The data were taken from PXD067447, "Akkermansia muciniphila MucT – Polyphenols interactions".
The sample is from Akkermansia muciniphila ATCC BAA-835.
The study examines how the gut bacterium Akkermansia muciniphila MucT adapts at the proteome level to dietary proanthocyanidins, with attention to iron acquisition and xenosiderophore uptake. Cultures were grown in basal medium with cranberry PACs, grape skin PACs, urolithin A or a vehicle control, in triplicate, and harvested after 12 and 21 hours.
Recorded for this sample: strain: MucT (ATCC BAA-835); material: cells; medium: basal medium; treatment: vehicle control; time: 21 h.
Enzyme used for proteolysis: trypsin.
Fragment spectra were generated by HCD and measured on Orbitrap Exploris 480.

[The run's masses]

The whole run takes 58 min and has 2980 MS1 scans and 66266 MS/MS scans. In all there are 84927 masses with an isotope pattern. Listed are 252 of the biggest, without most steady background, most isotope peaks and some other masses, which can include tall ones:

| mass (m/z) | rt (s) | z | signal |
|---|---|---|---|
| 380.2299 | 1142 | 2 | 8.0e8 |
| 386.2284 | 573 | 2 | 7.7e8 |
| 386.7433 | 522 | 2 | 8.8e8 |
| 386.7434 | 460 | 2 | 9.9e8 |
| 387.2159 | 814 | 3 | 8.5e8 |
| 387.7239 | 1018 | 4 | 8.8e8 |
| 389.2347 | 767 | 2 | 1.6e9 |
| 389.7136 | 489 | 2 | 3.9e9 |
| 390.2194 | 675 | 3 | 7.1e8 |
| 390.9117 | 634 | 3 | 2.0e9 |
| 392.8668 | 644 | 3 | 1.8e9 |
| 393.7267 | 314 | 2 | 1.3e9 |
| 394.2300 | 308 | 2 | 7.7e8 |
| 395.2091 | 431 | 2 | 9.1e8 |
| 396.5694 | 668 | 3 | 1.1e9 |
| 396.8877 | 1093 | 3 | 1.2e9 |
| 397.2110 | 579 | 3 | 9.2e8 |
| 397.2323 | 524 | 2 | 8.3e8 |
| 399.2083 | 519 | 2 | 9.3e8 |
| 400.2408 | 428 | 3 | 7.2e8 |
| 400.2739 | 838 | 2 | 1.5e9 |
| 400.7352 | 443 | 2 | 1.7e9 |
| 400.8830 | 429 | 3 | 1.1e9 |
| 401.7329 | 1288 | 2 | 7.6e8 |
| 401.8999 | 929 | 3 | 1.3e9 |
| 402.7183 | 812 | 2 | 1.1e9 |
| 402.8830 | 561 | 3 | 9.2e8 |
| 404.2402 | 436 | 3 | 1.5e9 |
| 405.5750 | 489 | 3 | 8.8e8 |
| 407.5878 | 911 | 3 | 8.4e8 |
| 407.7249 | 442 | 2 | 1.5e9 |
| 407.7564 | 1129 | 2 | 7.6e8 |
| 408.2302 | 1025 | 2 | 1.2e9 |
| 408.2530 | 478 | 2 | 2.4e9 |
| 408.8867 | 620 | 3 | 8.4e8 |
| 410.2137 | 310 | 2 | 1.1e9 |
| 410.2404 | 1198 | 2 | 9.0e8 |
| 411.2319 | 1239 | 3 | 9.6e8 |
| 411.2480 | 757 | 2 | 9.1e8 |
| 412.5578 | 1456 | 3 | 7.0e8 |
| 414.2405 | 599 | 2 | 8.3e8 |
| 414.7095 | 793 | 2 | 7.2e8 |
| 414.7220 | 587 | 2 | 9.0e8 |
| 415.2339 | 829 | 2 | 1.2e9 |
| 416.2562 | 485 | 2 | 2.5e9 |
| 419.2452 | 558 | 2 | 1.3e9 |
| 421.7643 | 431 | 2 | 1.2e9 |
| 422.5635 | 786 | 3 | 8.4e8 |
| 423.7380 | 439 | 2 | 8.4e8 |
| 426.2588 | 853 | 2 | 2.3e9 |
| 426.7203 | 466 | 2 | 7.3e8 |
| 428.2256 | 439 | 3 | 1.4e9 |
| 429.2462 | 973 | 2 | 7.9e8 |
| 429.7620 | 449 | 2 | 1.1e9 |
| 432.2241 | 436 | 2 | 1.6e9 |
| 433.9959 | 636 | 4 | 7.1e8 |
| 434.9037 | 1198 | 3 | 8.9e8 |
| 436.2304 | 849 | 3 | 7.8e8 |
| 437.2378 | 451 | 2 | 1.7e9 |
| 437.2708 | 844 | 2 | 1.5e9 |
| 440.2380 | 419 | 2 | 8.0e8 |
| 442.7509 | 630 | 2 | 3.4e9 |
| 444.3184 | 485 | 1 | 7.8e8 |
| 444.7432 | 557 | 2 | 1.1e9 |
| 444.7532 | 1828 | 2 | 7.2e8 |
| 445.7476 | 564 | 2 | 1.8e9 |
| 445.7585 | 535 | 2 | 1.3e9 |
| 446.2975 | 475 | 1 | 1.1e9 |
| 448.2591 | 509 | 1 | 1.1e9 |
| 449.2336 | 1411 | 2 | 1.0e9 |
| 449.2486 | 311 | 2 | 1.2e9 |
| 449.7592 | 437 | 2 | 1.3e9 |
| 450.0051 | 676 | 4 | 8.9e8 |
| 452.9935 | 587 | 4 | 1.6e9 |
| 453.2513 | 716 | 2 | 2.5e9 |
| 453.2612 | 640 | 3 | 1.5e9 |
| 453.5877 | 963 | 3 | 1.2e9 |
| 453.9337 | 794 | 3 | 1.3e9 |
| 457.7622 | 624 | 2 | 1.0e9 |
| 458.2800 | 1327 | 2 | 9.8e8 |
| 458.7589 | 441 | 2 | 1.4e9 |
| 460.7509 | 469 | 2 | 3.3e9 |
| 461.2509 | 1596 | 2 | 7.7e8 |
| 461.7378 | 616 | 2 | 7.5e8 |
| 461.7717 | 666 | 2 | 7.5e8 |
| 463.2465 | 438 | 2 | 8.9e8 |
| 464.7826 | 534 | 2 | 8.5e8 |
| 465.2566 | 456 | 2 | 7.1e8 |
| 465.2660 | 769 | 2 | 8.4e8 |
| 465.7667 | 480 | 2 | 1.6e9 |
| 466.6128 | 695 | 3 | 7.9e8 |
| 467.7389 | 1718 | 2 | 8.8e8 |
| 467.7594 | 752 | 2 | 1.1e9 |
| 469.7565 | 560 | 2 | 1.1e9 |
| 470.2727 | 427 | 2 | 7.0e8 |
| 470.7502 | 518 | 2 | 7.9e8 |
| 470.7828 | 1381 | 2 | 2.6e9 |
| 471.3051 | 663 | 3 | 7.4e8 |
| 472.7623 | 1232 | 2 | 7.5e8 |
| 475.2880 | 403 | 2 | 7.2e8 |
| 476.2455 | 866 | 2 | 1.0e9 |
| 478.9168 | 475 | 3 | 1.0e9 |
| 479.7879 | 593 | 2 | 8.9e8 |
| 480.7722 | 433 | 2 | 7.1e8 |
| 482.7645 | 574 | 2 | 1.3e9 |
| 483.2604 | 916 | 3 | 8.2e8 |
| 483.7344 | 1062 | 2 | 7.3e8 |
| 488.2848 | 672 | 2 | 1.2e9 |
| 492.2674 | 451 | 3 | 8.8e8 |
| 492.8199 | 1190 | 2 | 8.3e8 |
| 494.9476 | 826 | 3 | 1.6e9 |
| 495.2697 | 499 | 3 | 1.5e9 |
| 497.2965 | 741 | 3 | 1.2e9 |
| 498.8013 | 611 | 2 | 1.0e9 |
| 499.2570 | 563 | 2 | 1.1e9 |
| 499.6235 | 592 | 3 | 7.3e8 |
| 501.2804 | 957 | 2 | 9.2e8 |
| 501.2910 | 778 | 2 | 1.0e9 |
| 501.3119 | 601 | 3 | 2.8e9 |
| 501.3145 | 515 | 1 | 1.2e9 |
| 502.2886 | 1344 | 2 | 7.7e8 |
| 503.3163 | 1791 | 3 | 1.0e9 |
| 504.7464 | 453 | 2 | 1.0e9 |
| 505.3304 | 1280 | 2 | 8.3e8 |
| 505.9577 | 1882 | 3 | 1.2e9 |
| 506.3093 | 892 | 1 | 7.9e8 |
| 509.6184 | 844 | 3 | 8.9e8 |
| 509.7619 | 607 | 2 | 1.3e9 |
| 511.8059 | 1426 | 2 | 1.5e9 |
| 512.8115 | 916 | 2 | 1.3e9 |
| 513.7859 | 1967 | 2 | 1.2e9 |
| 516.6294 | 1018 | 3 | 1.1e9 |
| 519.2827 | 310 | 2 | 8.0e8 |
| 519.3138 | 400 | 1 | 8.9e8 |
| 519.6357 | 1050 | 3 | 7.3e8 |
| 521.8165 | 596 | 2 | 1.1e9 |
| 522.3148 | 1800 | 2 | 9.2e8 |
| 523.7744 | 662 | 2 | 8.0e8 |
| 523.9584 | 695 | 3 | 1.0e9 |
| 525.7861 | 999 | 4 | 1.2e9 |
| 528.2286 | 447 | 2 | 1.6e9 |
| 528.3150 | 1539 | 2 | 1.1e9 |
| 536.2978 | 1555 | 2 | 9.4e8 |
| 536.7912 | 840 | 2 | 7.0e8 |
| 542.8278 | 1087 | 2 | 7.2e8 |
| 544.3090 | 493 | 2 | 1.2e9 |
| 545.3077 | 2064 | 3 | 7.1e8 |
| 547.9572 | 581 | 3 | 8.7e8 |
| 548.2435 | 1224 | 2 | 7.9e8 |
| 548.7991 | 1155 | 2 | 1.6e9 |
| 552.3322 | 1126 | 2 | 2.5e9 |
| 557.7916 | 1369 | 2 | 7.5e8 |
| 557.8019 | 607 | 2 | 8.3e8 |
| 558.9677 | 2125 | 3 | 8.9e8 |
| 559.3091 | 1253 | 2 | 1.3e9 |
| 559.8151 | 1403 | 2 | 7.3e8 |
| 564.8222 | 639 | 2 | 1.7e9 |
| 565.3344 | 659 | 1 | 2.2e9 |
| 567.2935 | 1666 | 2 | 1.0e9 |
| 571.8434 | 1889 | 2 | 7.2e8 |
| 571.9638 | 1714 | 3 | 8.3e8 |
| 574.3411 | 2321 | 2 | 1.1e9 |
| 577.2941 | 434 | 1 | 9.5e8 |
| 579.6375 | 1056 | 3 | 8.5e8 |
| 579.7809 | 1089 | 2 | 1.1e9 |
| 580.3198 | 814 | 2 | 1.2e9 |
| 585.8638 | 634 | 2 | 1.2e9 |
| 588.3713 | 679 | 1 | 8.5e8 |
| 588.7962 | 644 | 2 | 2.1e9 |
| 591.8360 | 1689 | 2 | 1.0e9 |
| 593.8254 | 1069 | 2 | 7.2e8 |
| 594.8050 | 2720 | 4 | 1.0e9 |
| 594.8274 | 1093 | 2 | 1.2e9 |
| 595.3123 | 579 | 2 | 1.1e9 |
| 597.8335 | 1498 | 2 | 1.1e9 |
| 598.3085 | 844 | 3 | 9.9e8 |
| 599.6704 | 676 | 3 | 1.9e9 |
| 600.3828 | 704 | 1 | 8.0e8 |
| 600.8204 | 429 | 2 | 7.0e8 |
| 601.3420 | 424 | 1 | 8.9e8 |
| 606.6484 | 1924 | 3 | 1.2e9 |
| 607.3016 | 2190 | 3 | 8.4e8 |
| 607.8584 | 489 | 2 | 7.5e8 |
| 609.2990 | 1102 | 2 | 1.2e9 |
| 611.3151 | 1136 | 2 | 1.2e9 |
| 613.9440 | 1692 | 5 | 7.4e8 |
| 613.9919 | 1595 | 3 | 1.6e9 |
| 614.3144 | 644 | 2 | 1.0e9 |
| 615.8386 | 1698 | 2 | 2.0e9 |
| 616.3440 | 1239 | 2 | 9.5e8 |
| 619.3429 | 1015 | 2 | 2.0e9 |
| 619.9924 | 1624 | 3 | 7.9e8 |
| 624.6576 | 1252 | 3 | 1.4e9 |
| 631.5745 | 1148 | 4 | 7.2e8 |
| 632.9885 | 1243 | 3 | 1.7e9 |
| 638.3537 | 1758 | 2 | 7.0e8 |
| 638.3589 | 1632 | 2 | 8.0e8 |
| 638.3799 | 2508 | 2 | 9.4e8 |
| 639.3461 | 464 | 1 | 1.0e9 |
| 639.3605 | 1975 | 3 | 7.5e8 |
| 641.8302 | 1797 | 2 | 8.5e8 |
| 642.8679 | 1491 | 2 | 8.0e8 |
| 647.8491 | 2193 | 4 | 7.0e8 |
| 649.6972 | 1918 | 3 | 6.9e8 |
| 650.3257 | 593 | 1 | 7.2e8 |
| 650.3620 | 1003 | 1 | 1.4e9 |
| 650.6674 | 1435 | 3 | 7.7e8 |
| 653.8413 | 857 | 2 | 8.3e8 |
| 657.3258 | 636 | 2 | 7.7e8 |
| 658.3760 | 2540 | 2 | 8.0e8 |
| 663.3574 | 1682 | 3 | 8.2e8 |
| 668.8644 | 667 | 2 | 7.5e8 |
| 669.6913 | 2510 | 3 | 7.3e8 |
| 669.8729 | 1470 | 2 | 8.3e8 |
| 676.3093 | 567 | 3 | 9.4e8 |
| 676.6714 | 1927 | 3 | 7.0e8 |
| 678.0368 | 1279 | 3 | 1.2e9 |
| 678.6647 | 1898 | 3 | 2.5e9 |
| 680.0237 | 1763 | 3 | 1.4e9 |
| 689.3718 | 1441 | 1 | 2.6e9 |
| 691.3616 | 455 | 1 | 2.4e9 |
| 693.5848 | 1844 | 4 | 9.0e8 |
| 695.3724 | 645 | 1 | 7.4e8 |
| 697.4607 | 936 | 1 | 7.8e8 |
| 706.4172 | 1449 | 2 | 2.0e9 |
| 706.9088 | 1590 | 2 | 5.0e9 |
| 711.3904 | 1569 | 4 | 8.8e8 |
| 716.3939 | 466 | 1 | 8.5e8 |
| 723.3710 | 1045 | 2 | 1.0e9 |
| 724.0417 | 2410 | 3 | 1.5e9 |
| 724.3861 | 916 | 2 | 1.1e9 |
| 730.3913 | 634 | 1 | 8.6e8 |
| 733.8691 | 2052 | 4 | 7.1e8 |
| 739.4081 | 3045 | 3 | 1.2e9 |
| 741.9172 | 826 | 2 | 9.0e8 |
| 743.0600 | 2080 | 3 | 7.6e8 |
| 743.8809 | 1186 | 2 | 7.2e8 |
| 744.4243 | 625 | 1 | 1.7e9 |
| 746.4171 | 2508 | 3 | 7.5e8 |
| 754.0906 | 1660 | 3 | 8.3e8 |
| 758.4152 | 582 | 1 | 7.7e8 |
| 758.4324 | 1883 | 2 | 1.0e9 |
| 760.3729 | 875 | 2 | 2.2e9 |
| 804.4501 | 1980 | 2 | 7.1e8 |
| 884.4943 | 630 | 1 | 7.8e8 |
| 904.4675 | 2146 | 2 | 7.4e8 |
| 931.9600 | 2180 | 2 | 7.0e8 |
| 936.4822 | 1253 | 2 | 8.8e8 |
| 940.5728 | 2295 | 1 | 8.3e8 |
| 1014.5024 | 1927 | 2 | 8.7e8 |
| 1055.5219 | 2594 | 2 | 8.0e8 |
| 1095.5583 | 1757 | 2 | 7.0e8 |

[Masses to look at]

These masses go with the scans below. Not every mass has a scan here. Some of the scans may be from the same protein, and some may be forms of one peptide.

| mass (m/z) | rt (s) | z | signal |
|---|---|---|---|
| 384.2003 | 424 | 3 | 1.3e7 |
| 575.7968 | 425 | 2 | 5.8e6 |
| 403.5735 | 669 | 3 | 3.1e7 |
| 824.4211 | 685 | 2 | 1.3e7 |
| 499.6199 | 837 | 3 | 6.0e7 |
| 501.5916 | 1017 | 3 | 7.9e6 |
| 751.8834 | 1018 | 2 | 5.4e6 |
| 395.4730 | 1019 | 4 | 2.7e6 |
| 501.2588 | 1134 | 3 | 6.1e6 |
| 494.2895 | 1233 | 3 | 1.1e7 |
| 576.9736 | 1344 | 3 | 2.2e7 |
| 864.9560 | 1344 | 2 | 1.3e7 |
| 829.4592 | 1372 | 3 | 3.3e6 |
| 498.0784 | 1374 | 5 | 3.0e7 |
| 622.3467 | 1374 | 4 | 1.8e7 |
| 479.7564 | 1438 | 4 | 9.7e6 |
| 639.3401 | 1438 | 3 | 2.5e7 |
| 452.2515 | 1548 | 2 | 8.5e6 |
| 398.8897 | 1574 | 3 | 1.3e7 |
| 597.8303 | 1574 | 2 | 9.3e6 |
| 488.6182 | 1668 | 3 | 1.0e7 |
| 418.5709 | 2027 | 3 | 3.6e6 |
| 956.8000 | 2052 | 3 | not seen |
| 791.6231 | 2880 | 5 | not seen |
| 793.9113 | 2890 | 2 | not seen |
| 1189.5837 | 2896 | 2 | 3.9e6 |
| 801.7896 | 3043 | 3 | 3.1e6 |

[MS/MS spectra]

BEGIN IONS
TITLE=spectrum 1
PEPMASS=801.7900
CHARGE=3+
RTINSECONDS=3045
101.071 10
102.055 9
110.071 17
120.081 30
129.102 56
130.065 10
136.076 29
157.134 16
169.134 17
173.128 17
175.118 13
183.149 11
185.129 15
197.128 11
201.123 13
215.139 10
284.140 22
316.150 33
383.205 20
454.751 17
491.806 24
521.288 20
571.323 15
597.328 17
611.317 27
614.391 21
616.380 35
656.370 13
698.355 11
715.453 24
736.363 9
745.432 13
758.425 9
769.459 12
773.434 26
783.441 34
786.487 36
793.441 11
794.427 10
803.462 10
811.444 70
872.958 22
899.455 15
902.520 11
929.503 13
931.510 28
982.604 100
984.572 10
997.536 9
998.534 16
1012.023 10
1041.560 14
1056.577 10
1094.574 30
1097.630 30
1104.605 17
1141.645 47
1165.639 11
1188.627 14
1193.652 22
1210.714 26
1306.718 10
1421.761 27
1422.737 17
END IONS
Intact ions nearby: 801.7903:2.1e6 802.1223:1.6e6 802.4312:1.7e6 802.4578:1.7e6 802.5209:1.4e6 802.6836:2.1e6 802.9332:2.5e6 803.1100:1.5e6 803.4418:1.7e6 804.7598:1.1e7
Assigned peaks: 175.118 (y1), 616.380 (y6), 715.453 (y7), 786.487 (y8), 982.604 (y10), 491.806 (y10++), 1097.630 (y11), 1210.714 (y12), 698.355 (b6), 811.444 (b7), 454.751 (b8++), 1094.574 (b9), 1193.652 (b10), 597.328 (b10++), 1306.718 (b11), 1421.761 (b12), 769.459 (y8-NH3), 793.441 (b7-H2O), 794.427 (b7-NH3), 102.055 (a1), 157.134 (int(AL-CO)), 169.134 (int(PV-CO)), 173.128 (int(LS-CO)), 185.129 (int(AL)), 197.128 (int(PV)), 201.123 (int(LS)), 284.140 (int(PW)), 383.205 (int(PWV)), 611.317 (int(PWVLD))
Rank 1: EANRLNIPWVLDPVAVGALSLR
Confidence: 99%

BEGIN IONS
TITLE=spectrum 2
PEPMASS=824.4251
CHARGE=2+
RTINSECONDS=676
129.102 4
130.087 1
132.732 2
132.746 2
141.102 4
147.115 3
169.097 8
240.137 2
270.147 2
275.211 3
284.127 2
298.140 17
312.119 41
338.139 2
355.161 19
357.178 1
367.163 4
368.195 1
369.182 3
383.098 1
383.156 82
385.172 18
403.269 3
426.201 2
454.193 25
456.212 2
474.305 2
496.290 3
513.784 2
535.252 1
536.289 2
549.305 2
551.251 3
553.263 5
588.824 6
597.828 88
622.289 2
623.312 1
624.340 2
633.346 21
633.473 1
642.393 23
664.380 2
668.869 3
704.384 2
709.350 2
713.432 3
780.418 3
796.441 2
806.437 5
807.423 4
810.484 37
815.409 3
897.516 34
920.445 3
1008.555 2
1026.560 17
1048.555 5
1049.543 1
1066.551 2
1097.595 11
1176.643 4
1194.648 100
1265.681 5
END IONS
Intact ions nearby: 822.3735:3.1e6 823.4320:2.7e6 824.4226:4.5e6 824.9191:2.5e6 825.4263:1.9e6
Assigned peaks: -
Rank 1: unassigned

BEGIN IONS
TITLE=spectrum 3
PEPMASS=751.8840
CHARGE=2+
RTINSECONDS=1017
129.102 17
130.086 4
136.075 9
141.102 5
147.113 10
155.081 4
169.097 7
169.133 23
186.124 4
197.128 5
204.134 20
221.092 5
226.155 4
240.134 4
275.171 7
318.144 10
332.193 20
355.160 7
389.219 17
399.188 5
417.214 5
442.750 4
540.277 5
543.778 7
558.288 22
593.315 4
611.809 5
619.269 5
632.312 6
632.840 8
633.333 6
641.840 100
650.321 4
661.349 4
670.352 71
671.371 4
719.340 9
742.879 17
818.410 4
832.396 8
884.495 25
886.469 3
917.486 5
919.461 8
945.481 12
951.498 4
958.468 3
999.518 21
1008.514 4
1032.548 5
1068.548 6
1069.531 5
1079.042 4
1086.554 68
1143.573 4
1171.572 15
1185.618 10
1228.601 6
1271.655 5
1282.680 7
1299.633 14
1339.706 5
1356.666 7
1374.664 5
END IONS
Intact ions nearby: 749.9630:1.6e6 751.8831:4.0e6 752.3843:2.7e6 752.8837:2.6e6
Assigned peaks: 147.113 (y1), 204.134 (y2), 275.171 (y3), 332.193 (y4), 558.288 (y6), 671.371 (y7), 884.495 (y9), 442.750 (y9++), 999.518 (y10), 1086.554 (y11), 543.778 (y11++), 1185.618 (y12), 593.315 (y12++), 1282.680 (y13), 641.840 (y13++), 1339.706 (y14), 670.352 (y14++), 221.092 (b2), 318.144 (b3), 417.214 (b4), 619.269 (b6), 832.396 (b8), 945.481 (b9), 1171.572 (b11), 1228.601 (b12), 1299.633 (b13), 650.321 (b13++), 1356.666 (b14), 129.102 (y1-H2O), 130.086 (y1-NH3), 186.124 (y2-H2O), 540.277 (y6-H2O), 1068.548 (y11-H2O), 1069.531 (y11-NH3), 632.840 (y13-H2O++), 633.333 (y13-NH3++), 661.349 (y14-H2O++), 389.219 (a4), 917.486 (a9), 1143.573 (a11), 742.879 (p-H2O++), 155.081 (int(GP)), 169.133 (int(PV-CO)), 197.128 (int(PV)), 355.160 (int(PEGA)), 399.188 (int(PVSD)), 136.075 (imm(Y))
Rank 1: YGPVSDGRLPEGAGK
Confidence: 99%

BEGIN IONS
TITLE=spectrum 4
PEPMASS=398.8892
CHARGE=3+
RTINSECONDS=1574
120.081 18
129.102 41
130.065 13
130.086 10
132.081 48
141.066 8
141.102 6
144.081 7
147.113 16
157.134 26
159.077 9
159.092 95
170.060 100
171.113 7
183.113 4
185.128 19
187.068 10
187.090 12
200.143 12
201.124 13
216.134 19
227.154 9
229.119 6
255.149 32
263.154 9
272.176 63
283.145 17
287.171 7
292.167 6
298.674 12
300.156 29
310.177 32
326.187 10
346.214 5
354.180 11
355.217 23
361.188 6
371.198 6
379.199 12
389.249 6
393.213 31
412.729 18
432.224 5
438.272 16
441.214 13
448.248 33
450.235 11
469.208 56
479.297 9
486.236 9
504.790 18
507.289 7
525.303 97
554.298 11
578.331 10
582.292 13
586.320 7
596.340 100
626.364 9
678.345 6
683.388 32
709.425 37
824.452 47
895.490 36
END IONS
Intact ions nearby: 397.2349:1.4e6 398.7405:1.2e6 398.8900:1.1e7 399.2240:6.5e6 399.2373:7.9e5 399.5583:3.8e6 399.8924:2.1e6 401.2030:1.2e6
Assigned peaks: 147.113 (y1), 310.177 (y2), 438.272 (y3), 525.303 (y4), 263.154 (y4++), 596.340 (y5), 298.674 (y5++), 709.425 (y6), 355.217 (y6++), 824.452 (y7), 412.729 (y7++), 895.490 (y8), 448.248 (y8++), 504.790 (y9++), 486.236 (b4), 129.102 (y1-H2O), 130.086 (y1-NH3), 292.167 (y2-H2O), 507.289 (y4-H2O), 578.331 (y5-H2O), 346.214 (y6-H2O++), 272.176 (a2), 393.213 (p-NH3+++), 141.066 (int(AS-H2O)), 157.134 (int(IA-CO)), 159.077 (int(AS)), 185.128 (int(IA)), 201.124 (int(DL-CO)), 216.134 (int(SK)), 229.119 (int(DL)), 287.171 (int(ASK)), 300.156 (int(IAD)), 361.188 (int(SKY-H2O)), 379.199 (int(SKY)), 450.235 (int(ASKY)), 159.092 (imm(W))
Rank 1: WIADLASKYK
Confidence: 99%

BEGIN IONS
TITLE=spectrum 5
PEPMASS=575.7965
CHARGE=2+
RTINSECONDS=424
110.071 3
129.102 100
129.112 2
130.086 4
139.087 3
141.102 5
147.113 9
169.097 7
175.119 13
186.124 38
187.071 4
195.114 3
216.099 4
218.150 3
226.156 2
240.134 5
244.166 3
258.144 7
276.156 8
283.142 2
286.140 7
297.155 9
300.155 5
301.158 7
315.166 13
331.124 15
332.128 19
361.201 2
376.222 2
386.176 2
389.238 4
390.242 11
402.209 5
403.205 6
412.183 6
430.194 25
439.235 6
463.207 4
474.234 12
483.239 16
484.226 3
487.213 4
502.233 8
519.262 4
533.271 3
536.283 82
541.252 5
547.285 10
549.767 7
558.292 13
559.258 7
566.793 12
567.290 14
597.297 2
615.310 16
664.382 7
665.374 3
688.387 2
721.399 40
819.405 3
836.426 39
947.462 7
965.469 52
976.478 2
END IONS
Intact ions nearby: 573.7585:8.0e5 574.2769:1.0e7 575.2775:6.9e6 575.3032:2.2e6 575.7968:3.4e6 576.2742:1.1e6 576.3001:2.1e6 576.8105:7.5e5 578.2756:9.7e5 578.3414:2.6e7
Assigned peaks: 175.119 (y1), 439.235 (y3), 536.283 (y4), 664.382 (y5), 721.399 (y6), 361.201 (y6++), 836.426 (y7), 965.469 (y8), 483.239 (y8++), 547.285 (y9++), 186.124 (b2), 315.166 (b3), 430.194 (b4), 487.213 (b5), 615.310 (b6), 976.478 (b9), 519.262 (y4-NH3), 819.405 (y7-NH3), 947.462 (y8-H2O), 474.234 (y8-H2O++), 169.097 (b2-NH3), 297.155 (b3-H2O), 412.183 (b4-H2O), 597.297 (b6-H2O), 566.793 (p-H2O++), 226.156 (int(KP)), 240.134 (int(KE-H2O)), 258.144 (int(KE)), 567.290 (p-H2O++ iso1)
Rank 1: GKEDGKPYTR
Confidence: 99%

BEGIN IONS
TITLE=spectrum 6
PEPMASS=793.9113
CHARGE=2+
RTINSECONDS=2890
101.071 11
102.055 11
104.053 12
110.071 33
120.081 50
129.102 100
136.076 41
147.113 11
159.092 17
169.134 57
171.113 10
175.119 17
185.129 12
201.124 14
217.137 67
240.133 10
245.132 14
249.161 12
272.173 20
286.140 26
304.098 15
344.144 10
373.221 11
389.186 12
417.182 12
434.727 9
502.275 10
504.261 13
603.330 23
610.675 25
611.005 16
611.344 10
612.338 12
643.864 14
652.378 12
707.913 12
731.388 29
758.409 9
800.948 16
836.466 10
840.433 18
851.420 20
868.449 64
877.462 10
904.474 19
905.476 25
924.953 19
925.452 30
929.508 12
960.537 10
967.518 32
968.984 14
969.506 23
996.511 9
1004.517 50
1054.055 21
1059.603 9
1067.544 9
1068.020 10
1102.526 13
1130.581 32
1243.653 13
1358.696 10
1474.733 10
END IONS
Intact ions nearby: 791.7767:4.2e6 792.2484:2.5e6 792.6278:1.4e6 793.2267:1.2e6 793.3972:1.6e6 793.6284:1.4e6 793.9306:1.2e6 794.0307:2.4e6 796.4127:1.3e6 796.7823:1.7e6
Assigned peaks: 175.119 (y1), 272.173 (y2), 373.221 (y3), 504.261 (y4), 603.330 (y5), 731.388 (y6), 868.449 (y7), 434.727 (y7++), 967.518 (y8), 1130.581 (y9), 1358.696 (y11), 344.144 (b3), 851.420 (y7-NH3), 201.124 (a2), 101.071 (imm(Q)), 104.053 (imm(M)), 110.071 (imm(H)), 136.076 (imm(Y))
Rank 1: LDDLYVHQVMTPR
Confidence: 90%

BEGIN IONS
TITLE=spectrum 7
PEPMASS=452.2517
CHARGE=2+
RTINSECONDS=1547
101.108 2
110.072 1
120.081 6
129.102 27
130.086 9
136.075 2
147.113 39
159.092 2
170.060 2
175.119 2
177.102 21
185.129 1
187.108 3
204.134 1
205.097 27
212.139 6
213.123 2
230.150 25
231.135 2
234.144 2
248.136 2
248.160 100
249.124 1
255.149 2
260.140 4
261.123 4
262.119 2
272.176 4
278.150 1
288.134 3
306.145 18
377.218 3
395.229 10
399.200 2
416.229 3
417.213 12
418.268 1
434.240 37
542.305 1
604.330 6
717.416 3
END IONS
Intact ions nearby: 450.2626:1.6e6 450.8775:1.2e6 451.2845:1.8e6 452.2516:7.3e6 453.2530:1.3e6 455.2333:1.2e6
Relative to scan 4, this peptide measures about 291.16 Da lighter. Recurring here: that scan's y1. Moved by the same mass: scan 4's y4 to 234.144 (y2 here), y6 to 418.268 (y4 here), y8 to 604.330 (y6 here).
Assigned peaks: 147.113 (y1), 234.144 (y2), 418.268 (y4), 604.330 (y6), 717.416 (y7), 129.102 (y1-H2O), 130.086 (y1-NH3), 272.176 (a2), 101.108 (imm(K)), 159.092 (imm(W))
Rank 1: WIADLASK
Confidence: 99%

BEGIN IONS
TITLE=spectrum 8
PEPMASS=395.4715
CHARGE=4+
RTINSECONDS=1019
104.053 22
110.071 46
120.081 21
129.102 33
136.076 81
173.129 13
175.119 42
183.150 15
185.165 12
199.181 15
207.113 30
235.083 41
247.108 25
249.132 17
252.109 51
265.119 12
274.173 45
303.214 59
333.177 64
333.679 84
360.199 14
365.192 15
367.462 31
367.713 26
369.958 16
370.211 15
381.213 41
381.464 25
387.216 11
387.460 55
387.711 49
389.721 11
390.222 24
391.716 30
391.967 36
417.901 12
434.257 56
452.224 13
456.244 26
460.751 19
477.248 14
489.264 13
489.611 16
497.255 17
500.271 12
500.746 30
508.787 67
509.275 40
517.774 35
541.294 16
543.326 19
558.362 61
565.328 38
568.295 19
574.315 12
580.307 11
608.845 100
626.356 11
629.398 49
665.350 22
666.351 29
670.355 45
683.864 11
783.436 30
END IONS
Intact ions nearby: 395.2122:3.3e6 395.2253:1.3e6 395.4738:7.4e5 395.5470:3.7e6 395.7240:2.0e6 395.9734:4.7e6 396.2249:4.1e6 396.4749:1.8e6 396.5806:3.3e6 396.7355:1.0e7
Assigned peaks: 303.214 (y2), 434.257 (y3), 274.173 (y4++), 370.211 (y12++++), 129.102 (y1-H2O), 173.129 (a2), 104.053 (imm(M)), 120.081 (imm(F))
Rank 1: TVKFDNVVEIMRK
Confidence: 90%
Likely co-fragmented peptide: EYLLPAHQGR (3+), giving 175.119 (y1), 360.199 (y3), 497.255 (y4), 568.295 (y5), 665.350 (y6)

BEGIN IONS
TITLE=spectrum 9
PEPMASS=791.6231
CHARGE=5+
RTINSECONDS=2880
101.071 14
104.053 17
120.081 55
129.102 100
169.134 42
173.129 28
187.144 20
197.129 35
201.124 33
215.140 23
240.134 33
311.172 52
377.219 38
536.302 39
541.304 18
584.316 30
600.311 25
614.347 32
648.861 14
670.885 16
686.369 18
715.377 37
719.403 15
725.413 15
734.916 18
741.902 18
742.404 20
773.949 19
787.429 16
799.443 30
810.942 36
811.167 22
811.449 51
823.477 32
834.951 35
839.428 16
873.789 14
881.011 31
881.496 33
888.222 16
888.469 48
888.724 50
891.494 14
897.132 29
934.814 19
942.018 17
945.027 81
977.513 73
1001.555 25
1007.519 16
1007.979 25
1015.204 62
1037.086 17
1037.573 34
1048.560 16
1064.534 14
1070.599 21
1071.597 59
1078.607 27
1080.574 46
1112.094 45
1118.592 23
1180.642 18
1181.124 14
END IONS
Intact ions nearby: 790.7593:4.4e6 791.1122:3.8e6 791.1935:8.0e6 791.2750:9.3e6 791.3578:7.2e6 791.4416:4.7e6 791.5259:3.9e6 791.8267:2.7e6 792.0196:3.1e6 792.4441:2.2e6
Assigned peaks: 648.861 (y10++), 741.902 (y12++), 1112.094 (y18++), 787.429 (y19+++), 897.132 (y22+++), 934.814 (y23+++), 977.513 (y25+++), 1015.204 (y26+++), 1080.574 (y28+++), 1118.592 (y29+++), 201.124 (b2), 715.377 (b7), 240.134 (b3-H2O), 173.129 (a2), 311.172 (int(PVN)), 101.071 (imm(Q)), 120.081 (imm(F)), 742.404 (y12++ iso1)
Rank 1: VTGFPVNPVLGALAEEHPLSWKEGEPFRVLYFAQR
Confidence: 90%

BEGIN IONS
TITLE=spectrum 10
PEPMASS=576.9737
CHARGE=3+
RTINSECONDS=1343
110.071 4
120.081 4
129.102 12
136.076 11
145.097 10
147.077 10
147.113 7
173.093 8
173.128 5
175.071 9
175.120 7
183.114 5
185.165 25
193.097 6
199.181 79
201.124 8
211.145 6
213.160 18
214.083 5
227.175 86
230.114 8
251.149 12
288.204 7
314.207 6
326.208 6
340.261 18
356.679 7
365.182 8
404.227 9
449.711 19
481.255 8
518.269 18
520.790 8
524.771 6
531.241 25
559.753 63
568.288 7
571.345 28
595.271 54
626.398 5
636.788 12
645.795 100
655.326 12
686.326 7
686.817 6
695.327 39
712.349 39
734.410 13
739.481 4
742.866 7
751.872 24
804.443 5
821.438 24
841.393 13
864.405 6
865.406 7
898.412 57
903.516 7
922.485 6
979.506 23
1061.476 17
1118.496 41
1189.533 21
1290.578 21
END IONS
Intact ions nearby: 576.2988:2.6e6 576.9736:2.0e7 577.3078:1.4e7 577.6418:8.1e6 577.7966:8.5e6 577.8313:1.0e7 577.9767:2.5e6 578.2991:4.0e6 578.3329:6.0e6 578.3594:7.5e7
Assigned peaks: 175.120 (y1), 404.227 (y4), 518.269 (y5), 655.326 (y6), 712.349 (y7), 356.679 (y7++), 841.393 (y8), 898.412 (y9), 449.711 (y9++), 1061.476 (y10), 531.241 (y10++), 1118.496 (y11), 559.753 (y11++), 1189.533 (y12), 595.271 (y12++), 1290.578 (y13), 645.795 (y13++), 695.327 (y14++), 751.872 (y15++), 227.175 (b2), 340.261 (b3), 636.788 (y13-H2O++), 686.326 (y14-H2O++), 686.817 (y14-NH3++), 742.866 (y15-H2O++), 199.181 (a2), 145.097 (int(TA-CO)), 173.093 (int(TA)), 173.128 (int(VT-CO)), 183.114 (int(VT-H2O)), 185.165 (int(IV-CO)), 201.124 (int(VT)), 213.160 (int(IV)), 230.114 (int(TAG)), 314.207 (int(IVT)), 110.071 (imm(H)), 136.076 (imm(Y))
Rank 1: ILIVTAGYGEGHNSAAR
Confidence: 99%
Likely co-fragmented peptide: SSGTSYPDVLK (2+), giving 147.113 (y1), 175.071 (b2), 571.345 (y5), 734.410 (y6), 821.438 (y7), 922.485 (y8), 979.506 (y9)

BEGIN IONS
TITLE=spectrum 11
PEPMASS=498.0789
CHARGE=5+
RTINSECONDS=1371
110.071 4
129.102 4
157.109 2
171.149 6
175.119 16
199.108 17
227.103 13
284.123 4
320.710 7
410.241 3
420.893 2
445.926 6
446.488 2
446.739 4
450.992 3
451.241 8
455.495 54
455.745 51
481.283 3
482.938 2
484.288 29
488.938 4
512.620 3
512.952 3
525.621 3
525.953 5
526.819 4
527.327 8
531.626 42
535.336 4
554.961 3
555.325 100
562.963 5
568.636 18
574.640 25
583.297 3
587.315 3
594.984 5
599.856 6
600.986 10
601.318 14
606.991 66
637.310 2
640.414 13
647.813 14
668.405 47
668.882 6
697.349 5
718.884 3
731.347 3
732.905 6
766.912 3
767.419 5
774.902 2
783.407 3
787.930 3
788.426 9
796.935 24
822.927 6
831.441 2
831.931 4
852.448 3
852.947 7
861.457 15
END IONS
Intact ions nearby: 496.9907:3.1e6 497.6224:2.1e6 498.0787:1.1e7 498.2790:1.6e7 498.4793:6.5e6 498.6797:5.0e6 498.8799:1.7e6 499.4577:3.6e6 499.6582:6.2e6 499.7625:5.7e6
Assigned peaks: 175.119 (y1), 535.336 (y8++), 599.856 (y9++), 445.926 (y10+++), 732.905 (y11++), 488.938 (y11+++), 512.620 (y12+++), 796.935 (y13++), 531.626 (y13+++), 861.457 (y14++), 574.640 (y14+++), 606.991 (y15+++), 484.288 (b4), 555.325 (b5), 668.405 (b6), 157.109 (y1-H2O), 526.819 (y8-NH3++), 787.930 (y13-H2O++), 788.426 (y13-NH3++), 852.448 (y14-H2O++), 852.947 (y14-NH3++), 527.327 (a5), 640.414 (a6), 199.108 (int(PE-CO)), 227.103 (int(PE)), 284.123 (int(PEG)), 110.071 (imm(H)), 512.952 (y12+++ iso1)
Rank 1: VRIDAIPEGAEHEQIREIVRR
Confidence: 99%

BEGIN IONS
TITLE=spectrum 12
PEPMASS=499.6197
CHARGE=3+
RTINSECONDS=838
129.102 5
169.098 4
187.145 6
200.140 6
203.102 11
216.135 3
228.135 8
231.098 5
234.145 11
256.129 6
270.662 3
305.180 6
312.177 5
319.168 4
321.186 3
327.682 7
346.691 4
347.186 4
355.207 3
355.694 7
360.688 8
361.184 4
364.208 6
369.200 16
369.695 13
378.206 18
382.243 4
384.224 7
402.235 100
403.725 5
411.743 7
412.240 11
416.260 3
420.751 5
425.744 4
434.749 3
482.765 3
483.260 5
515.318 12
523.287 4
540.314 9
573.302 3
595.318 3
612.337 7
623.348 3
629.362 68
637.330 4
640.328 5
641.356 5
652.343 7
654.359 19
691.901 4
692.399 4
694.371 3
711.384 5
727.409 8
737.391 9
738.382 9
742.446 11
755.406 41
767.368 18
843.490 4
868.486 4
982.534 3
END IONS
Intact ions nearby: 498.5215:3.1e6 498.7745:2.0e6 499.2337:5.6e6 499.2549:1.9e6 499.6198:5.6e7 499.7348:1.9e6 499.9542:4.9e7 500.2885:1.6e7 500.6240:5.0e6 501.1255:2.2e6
Assigned peaks: -
Rank 1: no peptide assigned

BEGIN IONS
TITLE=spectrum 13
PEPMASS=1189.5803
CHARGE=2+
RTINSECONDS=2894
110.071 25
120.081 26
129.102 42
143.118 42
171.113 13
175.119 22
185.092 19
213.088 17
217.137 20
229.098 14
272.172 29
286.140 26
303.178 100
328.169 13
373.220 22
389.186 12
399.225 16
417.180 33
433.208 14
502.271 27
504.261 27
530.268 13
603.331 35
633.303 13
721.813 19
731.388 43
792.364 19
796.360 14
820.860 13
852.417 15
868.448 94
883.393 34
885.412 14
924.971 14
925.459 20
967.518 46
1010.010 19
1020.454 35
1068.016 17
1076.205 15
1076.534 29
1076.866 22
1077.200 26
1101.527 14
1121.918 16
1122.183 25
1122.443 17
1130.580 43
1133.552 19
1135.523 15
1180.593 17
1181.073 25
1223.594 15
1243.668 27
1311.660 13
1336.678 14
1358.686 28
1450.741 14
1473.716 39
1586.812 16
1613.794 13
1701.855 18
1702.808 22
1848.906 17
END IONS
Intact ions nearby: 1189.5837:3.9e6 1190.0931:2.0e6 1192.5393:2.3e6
Relative to scan 6, the neutral mass is about 791.34 Da heavier. Recurring here: that scan's y3, y4, y5, y6, y7, y8, y9 and y11.
Assigned peaks: 175.119 (y1), 272.172 (y2), 373.220 (y3), 504.261 (y4), 603.331 (y5), 731.388 (y6), 868.448 (y7), 967.518 (y8), 1130.580 (y9), 1243.668 (y10), 1358.686 (y11), 1473.716 (y12), 1586.812 (y13), 1701.855 (y14), 1848.906 (y15), 1010.010 (y17++), 417.180 (b4), 530.268 (b5), 792.364 (b7), 217.137 (a2), 389.186 (a4), 502.271 (a5), 1180.593 (p-H2O++), 1181.073 (p-NH3++), 143.118 (int(GL-CO)), 171.113 (int(GL)), 286.140 (int(DGL)), 433.208 (int(DGLF)), 110.071 (imm(H)), 120.081 (imm(F))
Rank 1: IMDGLFDLDDLYVHQVMTPR
Confidence: 99%

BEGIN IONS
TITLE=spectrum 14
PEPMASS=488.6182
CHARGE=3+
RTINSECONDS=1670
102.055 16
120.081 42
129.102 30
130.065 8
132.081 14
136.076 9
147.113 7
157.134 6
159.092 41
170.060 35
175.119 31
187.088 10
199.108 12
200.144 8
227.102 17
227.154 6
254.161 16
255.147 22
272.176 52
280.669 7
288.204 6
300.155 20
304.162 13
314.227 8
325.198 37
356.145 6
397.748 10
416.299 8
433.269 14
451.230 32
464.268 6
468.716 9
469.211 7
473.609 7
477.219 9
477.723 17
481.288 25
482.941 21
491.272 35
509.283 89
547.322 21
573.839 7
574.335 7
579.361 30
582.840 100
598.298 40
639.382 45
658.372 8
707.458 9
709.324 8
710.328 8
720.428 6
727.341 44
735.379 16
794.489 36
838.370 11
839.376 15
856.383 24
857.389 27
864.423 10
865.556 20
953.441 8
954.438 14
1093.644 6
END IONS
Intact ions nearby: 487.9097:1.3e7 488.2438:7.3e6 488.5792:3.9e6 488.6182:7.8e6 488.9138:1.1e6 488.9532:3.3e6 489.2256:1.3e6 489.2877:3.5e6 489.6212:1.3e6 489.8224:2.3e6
Compared with scan 4, this peptide measures about 269.19 Da heavier. Shifted by that mass, divided by the ion's charge: that scan's y1 to 416.299 (y3 here), y2 to 579.361 (y4 here), y3 to 707.458 (y5 here), y4 to 794.489 (y6 here), y4++ to 397.748 (y6++ here).
Assigned peaks: 175.119 (y1), 288.204 (y2), 416.299 (y3), 579.361 (y4), 707.458 (y5), 794.489 (y6), 397.748 (y6++), 433.269 (y7++), 1093.644 (y9), 547.322 (y9++), 582.840 (y10++), 639.382 (y11++), 573.839 (y10-H2O++), 272.176 (a2), 482.941 (p-NH3+++), 300.155 (int(IAD)), 136.076 (imm(Y)), 159.092 (imm(W)), 574.335 (y10-H2O++ iso1)
Rank 1: WIADLASKYKIR
Confidence: 98%
Likely co-fragmented peptide: RPAPSPEEFFER (3+), giving 254.161 (b2), 304.162 (y2), 325.198 (b3), 451.230 (y3), 509.283 (b5), 598.298 (y4), 727.341 (y5), 735.379 (b7), 856.383 (y6), 864.423 (b8), 953.441 (y7)

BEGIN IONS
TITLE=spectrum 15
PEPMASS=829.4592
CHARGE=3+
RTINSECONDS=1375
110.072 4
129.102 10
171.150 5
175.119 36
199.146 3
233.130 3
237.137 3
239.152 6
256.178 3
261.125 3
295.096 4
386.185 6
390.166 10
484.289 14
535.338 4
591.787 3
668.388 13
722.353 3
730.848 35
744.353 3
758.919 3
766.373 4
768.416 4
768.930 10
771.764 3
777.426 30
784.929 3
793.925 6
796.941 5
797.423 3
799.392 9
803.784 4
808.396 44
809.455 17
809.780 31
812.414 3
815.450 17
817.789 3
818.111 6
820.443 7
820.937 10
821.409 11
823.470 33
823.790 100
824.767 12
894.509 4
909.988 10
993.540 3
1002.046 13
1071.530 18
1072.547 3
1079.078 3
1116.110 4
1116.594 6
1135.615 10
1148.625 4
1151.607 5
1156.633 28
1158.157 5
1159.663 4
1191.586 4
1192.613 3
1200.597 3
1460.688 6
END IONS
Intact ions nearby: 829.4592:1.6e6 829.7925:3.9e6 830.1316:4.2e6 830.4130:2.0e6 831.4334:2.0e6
The same neutral mass as scan 11, in a different charge state and at about the same time. Recurring here: that scan's b4, y1, y8++ and y13++.
Assigned peaks: 175.119 (y1), 535.338 (y8++), 668.388 (y10++), 768.416 (y12++), 796.941 (y13++), 909.988 (y15++), 1002.046 (y17++), 1116.110 (y19++), 256.178 (b2), 484.289 (b4), 894.509 (b8), 1151.607 (b11), 1156.633 (b20++), 993.540 (y17-NH3++), 239.152 (b2-NH3), 820.937 (b15-H2O++), 821.409 (b15-NH3++), 823.470 (p-H2O+++), 823.790 (p-NH3+++), 110.072 (imm(H))
Rank 1: VRIDAIPEGAEHEQIREIVRR
Confidence: 90%

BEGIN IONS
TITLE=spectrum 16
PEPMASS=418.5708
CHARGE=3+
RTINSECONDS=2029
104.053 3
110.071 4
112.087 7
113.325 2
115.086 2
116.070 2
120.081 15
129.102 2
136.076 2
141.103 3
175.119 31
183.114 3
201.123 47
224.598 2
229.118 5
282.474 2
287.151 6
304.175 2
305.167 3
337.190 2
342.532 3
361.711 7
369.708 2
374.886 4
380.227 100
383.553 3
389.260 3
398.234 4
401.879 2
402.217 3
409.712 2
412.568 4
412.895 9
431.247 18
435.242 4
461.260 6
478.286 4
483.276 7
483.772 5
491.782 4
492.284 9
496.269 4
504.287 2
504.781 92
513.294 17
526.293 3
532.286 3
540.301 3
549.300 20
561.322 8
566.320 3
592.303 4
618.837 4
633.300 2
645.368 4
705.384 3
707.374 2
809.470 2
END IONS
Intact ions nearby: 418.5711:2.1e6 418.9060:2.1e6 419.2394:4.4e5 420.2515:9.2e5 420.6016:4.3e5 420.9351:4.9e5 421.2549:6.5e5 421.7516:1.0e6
Assigned peaks: 175.119 (y1), 478.286 (y3), 305.167 (y4++), 361.711 (y5++), 513.294 (y7++), 342.532 (y7+++), 380.227 (y8+++), 229.118 (b2), 532.286 (b4), 645.368 (b5), 540.301 (b8++), 461.260 (y3-NH3), 592.303 (y4-NH3), 705.384 (y5-NH3), 431.247 (y6-NH3++), 504.781 (y7-NH3++), 561.322 (y8-NH3++), 201.123 (a2), 412.568 (p-H2O+++), 412.895 (p-NH3+++), 304.175 (int(FR)), 104.053 (imm(M)), 112.087 (imm(R-NH3)), 120.081 (imm(F))
Rank 1: DLFRIMFRR
Confidence: 99%

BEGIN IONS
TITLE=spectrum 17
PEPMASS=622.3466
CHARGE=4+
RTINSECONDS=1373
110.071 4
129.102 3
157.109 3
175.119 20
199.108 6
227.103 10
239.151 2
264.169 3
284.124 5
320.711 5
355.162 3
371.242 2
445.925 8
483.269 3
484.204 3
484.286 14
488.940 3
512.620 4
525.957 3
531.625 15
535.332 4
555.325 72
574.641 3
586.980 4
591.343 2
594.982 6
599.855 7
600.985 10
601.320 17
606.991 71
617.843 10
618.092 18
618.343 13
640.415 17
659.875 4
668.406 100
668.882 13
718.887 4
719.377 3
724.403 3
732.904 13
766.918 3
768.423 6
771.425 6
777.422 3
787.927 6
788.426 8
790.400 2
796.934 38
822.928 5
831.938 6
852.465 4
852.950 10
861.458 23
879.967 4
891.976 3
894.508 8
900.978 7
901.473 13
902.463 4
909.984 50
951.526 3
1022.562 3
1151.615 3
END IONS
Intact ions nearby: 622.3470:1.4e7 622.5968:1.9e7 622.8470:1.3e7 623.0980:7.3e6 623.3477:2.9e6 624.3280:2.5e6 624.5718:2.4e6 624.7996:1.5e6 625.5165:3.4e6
The same neutral mass as scan 11, in a different charge state and at about the same time. Recurring here: that scan's y11++, y11+++, y12+++, y13++, y13+++, y14++, y14+++ and y15+++.
Assigned peaks: 175.119 (y1), 535.332 (y8++), 599.855 (y9++), 445.925 (y10+++), 732.904 (y11++), 488.940 (y11+++), 768.423 (y12++), 512.620 (y12+++), 796.934 (y13++), 531.625 (y13+++), 861.458 (y14++), 574.641 (y14+++), 909.984 (y15++), 606.991 (y15+++), 484.286 (b4), 555.325 (b5), 668.406 (b6), 894.508 (b8), 951.526 (b9), 1022.562 (b10), 1151.615 (b11), 771.425 (b20+++), 157.109 (y1-H2O), 591.343 (y9-NH3++), 659.875 (y10-NH3++), 787.927 (y13-H2O++), 788.426 (y13-NH3++), 852.950 (y14-NH3++), 900.978 (y15-H2O++), 901.473 (y15-NH3++), 239.151 (b2-NH3), 640.415 (a6), 617.843 (p-H2O++++), 618.092 (p-NH3++++), 199.108 (int(PE-CO)), 227.103 (int(PE)), 284.124 (int(PEG)), 355.162 (int(PEGA)), 484.204 (int(PEGAE)), 110.071 (imm(H)), 618.343 (p-NH3++++ iso1)
Rank 1: VRIDAIPEGAEHEQIREIVRR
Confidence: 99%

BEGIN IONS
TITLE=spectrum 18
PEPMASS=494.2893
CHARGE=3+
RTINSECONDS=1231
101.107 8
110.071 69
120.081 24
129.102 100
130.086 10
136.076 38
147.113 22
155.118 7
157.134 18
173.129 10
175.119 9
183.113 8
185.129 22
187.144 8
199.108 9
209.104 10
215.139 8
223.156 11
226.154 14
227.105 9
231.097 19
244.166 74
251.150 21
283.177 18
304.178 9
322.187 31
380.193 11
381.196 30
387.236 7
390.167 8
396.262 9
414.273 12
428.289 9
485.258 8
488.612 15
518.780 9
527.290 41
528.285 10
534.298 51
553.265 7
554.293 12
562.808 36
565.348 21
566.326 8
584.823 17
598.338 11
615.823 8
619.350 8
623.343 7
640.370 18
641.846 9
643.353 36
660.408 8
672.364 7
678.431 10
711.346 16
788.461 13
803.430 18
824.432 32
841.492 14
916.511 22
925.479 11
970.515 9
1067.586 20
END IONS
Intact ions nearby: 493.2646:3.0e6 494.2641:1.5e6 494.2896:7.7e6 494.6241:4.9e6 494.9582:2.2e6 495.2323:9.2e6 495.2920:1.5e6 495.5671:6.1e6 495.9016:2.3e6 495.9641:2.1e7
Assigned peaks: 147.113 (y1), 244.166 (y2), 428.289 (y4), 565.348 (y5), 283.177 (y5++), 678.431 (y6), 841.492 (y7), 1067.586 (y9), 534.298 (y9++), 584.823 (y10++), 414.273 (b4), 640.370 (b6), 803.430 (b7), 916.511 (b8), 527.290 (b9++), 562.808 (b10++), 619.350 (b11++), 129.102 (y1-H2O), 130.086 (y1-NH3), 226.154 (y2-H2O), 183.113 (b2-NH3), 396.262 (b4-H2O), 623.343 (b6-NH3), 518.780 (b9-NH3++), 554.293 (b10-NH3++), 101.107 (a1), 488.612 (p-NH3+++), 157.134 (int(AL-CO)), 185.129 (int(AL)), 187.144 (int(LT-CO)), 199.108 (int(TP)), 209.104 (int(HA)), 215.139 (int(LT)), 223.156 (int(IH-CO)), 227.105 (int(PE)), 251.150 (int(IH)), 322.187 (int(IHA)), 390.167 (int(PEY)), 711.346 (int(PEYIHA)), 110.071 (imm(H)), 136.076 (imm(Y))
Rank 1: KALTPEYIHAIPK
Confidence: 99%

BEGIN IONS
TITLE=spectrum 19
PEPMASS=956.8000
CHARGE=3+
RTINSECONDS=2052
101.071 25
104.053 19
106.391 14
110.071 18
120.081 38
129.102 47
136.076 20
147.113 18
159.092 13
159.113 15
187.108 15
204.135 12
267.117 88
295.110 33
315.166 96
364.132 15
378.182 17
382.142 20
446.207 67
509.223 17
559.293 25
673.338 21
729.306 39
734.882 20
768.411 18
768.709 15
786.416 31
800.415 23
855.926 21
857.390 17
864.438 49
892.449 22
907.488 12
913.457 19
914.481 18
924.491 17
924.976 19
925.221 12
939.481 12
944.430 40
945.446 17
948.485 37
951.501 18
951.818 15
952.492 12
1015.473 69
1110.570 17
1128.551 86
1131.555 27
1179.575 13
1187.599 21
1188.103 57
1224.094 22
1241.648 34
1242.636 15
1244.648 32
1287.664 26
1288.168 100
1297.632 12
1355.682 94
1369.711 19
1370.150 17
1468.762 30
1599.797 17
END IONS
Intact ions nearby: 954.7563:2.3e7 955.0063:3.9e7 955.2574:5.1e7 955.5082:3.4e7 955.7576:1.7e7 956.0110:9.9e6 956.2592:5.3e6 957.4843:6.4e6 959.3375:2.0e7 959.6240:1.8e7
Assigned peaks: -
Rank 1: unidentified

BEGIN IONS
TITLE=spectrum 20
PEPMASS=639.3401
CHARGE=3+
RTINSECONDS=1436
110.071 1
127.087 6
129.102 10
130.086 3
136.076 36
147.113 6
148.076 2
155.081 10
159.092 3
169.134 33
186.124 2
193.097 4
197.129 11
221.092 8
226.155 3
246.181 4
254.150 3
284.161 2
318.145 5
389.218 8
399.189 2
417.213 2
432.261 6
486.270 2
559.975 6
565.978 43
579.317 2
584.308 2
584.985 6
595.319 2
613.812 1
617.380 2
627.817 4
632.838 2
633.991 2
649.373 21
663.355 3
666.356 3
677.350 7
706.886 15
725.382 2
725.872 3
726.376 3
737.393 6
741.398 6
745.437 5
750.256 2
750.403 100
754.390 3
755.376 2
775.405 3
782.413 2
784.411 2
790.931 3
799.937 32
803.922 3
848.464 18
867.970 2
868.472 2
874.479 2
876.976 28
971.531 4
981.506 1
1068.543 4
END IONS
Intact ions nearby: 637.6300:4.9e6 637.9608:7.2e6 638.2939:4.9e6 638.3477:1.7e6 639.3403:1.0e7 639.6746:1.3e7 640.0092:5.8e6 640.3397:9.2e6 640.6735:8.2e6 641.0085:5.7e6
Against scan 3, this peptide measures about 413.25 Da heavier. Recurring here: scan 3's b2, b3, b4 and y1. Shifted by that mass, divided by the ion's charge: scan 3's y2 to 617.380 (y5 here), y4 to 745.437 (y7 here), y6 to 971.531 (y9 here), y9++ to 649.373 (y12++ here), y11++ to 750.403 (y14++ here).
Assigned peaks: 147.113 (y1), 246.181 (y2), 432.261 (y3), 617.380 (y5), 745.437 (y7), 874.479 (y8), 971.531 (y9), 486.270 (y9++), 649.373 (y12++), 706.886 (y13++), 750.403 (y14++), 799.937 (y15++), 848.464 (y16++), 565.978 (y16+++), 876.976 (y17++), 584.985 (y17+++), 221.092 (b2), 318.145 (b3), 417.213 (b4), 129.102 (y1-H2O), 130.086 (y1-NH3), 741.398 (y14-H2O++), 790.931 (y15-H2O++), 867.970 (y17-H2O++), 193.097 (a2), 389.218 (a4), 127.087 (int(GP-CO)), 155.081 (int(GP)), 169.134 (int(PV-CO)), 186.124 (int(GK)), 197.129 (int(PV)), 254.150 (int(GPV)), 284.161 (int(PVS)), 399.189 (int(PVSD)), 136.076 (imm(Y)), 159.092 (imm(W)), 868.472 (y17-H2O++ iso1)
Rank 1: YGPVSDGRLPEGAGKWVK
Confidence: 99%

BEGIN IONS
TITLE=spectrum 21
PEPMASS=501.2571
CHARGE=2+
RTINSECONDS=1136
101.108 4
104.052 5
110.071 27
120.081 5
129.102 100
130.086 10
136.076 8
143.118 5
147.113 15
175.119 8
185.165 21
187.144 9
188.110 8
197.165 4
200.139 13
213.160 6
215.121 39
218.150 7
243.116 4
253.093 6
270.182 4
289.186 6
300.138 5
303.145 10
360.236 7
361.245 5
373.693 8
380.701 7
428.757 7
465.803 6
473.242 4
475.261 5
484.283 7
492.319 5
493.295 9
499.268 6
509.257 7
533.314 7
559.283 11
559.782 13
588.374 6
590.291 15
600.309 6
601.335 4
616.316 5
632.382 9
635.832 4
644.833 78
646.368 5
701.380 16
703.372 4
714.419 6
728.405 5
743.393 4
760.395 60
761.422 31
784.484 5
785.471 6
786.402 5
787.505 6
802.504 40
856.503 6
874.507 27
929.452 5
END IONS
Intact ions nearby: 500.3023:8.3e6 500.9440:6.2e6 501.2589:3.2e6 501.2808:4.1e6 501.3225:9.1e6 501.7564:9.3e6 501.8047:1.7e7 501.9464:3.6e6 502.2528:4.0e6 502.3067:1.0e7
Assigned peaks: -
Rank 1: no reliable match
Some peaks fit a peptide that may have been co-isolated: KLEVMIAAK (2+), giving 147.113 (y1), 218.150 (y2), 289.186 (y3), 533.314 (y5), 601.335 (b5), 632.382 (y6), 714.419 (b6), 761.422 (y7), 874.507 (y8)

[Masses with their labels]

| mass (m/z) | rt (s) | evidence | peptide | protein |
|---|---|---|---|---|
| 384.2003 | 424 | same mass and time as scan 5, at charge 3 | GKEDGKPYTR | Uncharacterized protein (B2URK7) |
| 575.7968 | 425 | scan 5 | GKEDGKPYTR | Uncharacterized protein (B2URK7) |
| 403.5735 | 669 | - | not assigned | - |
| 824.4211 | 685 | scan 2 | not assigned | - |
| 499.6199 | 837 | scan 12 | not assigned | - |
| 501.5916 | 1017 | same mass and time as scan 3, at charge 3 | YGPVSDGRLPEGAGK | Uncharacterized protein (B2URK7) |
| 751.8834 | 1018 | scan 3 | YGPVSDGRLPEGAGK | Uncharacterized protein (B2URK7) |
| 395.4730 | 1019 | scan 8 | TVKFDNVVEIMRK | HlyC/CorC family transporter (B2UNA7) |
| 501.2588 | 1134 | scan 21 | not assigned | - |
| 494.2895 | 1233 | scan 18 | KALTPEYIHAIPK | HlyC/CorC family transporter (B2UNA7) |
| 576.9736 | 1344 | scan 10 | ILIVTAGYGEGHNSAAR | Monogalactosyldiacylglycerol synthase (B2UQS0) |
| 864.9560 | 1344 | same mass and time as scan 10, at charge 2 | ILIVTAGYGEGHNSAAR | Monogalactosyldiacylglycerol synthase (B2UQS0) |
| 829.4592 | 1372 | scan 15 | VRIDAIPEGAEHEQIREIVRR | HlyC/CorC family transporter (B2UNA7) |
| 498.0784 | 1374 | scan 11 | VRIDAIPEGAEHEQIREIVRR | HlyC/CorC family transporter (B2UNA7) |
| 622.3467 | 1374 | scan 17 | VRIDAIPEGAEHEQIREIVRR | HlyC/CorC family transporter (B2UNA7) |
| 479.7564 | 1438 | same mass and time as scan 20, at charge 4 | YGPVSDGRLPEGAGKWVK | Uncharacterized protein (B2URK7) |
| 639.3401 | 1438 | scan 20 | YGPVSDGRLPEGAGKWVK | Uncharacterized protein (B2URK7) |
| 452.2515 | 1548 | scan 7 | WIADLASK | Uncharacterized protein (B2URK7) |
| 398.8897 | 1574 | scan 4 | WIADLASKYK | Uncharacterized protein (B2URK7) |
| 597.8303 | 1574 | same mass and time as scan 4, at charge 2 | WIADLASKYK | Uncharacterized protein (B2URK7) |
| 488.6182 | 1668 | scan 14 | WIADLASKYKIR | Uncharacterized protein (B2URK7) |
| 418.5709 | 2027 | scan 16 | DLFRIMFRR | HlyC/CorC family transporter (B2UNA7) |
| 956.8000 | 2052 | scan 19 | not assigned | - |
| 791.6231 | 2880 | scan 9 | VTGFPVNPVLGALAEEHPLSWKEGEPFRVLYFAQR | Monogalactosyldiacylglycerol synthase (B2UQS0) |
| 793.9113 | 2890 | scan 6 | LDDLYVHQVMTPR | HlyC/CorC family transporter (B2UNA7) |
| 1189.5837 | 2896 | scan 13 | IMDGLFDLDDLYVHQVMTPR | HlyC/CorC family transporter (B2UNA7) |
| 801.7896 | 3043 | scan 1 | EANRLNIPWVLDPVAVGALSLR | thiM |

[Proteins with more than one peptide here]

- Scans 3, 4, 5, 7, 14 and 20: 6 peptides of Uncharacterized protein (Amuc_1267, B2URK7). These scans cover residues 85-106 and 212-229 of its 229 residues.
- Scans 6, 8, 11, 13, 15, 16, 17 and 18: 6 peptides of HlyC/CorC family transporter (Amuc_0380, B2UNA7). These scans cover residues 206-246, 270-291 and 295-307 of its 441 residues.
- Scans 9 and 10: 2 peptides of Monogalactosyldiacylglycerol synthase (Amuc_0973, B2UQS0). These scans cover residues 9-25 and 177-211 of its 375 residues.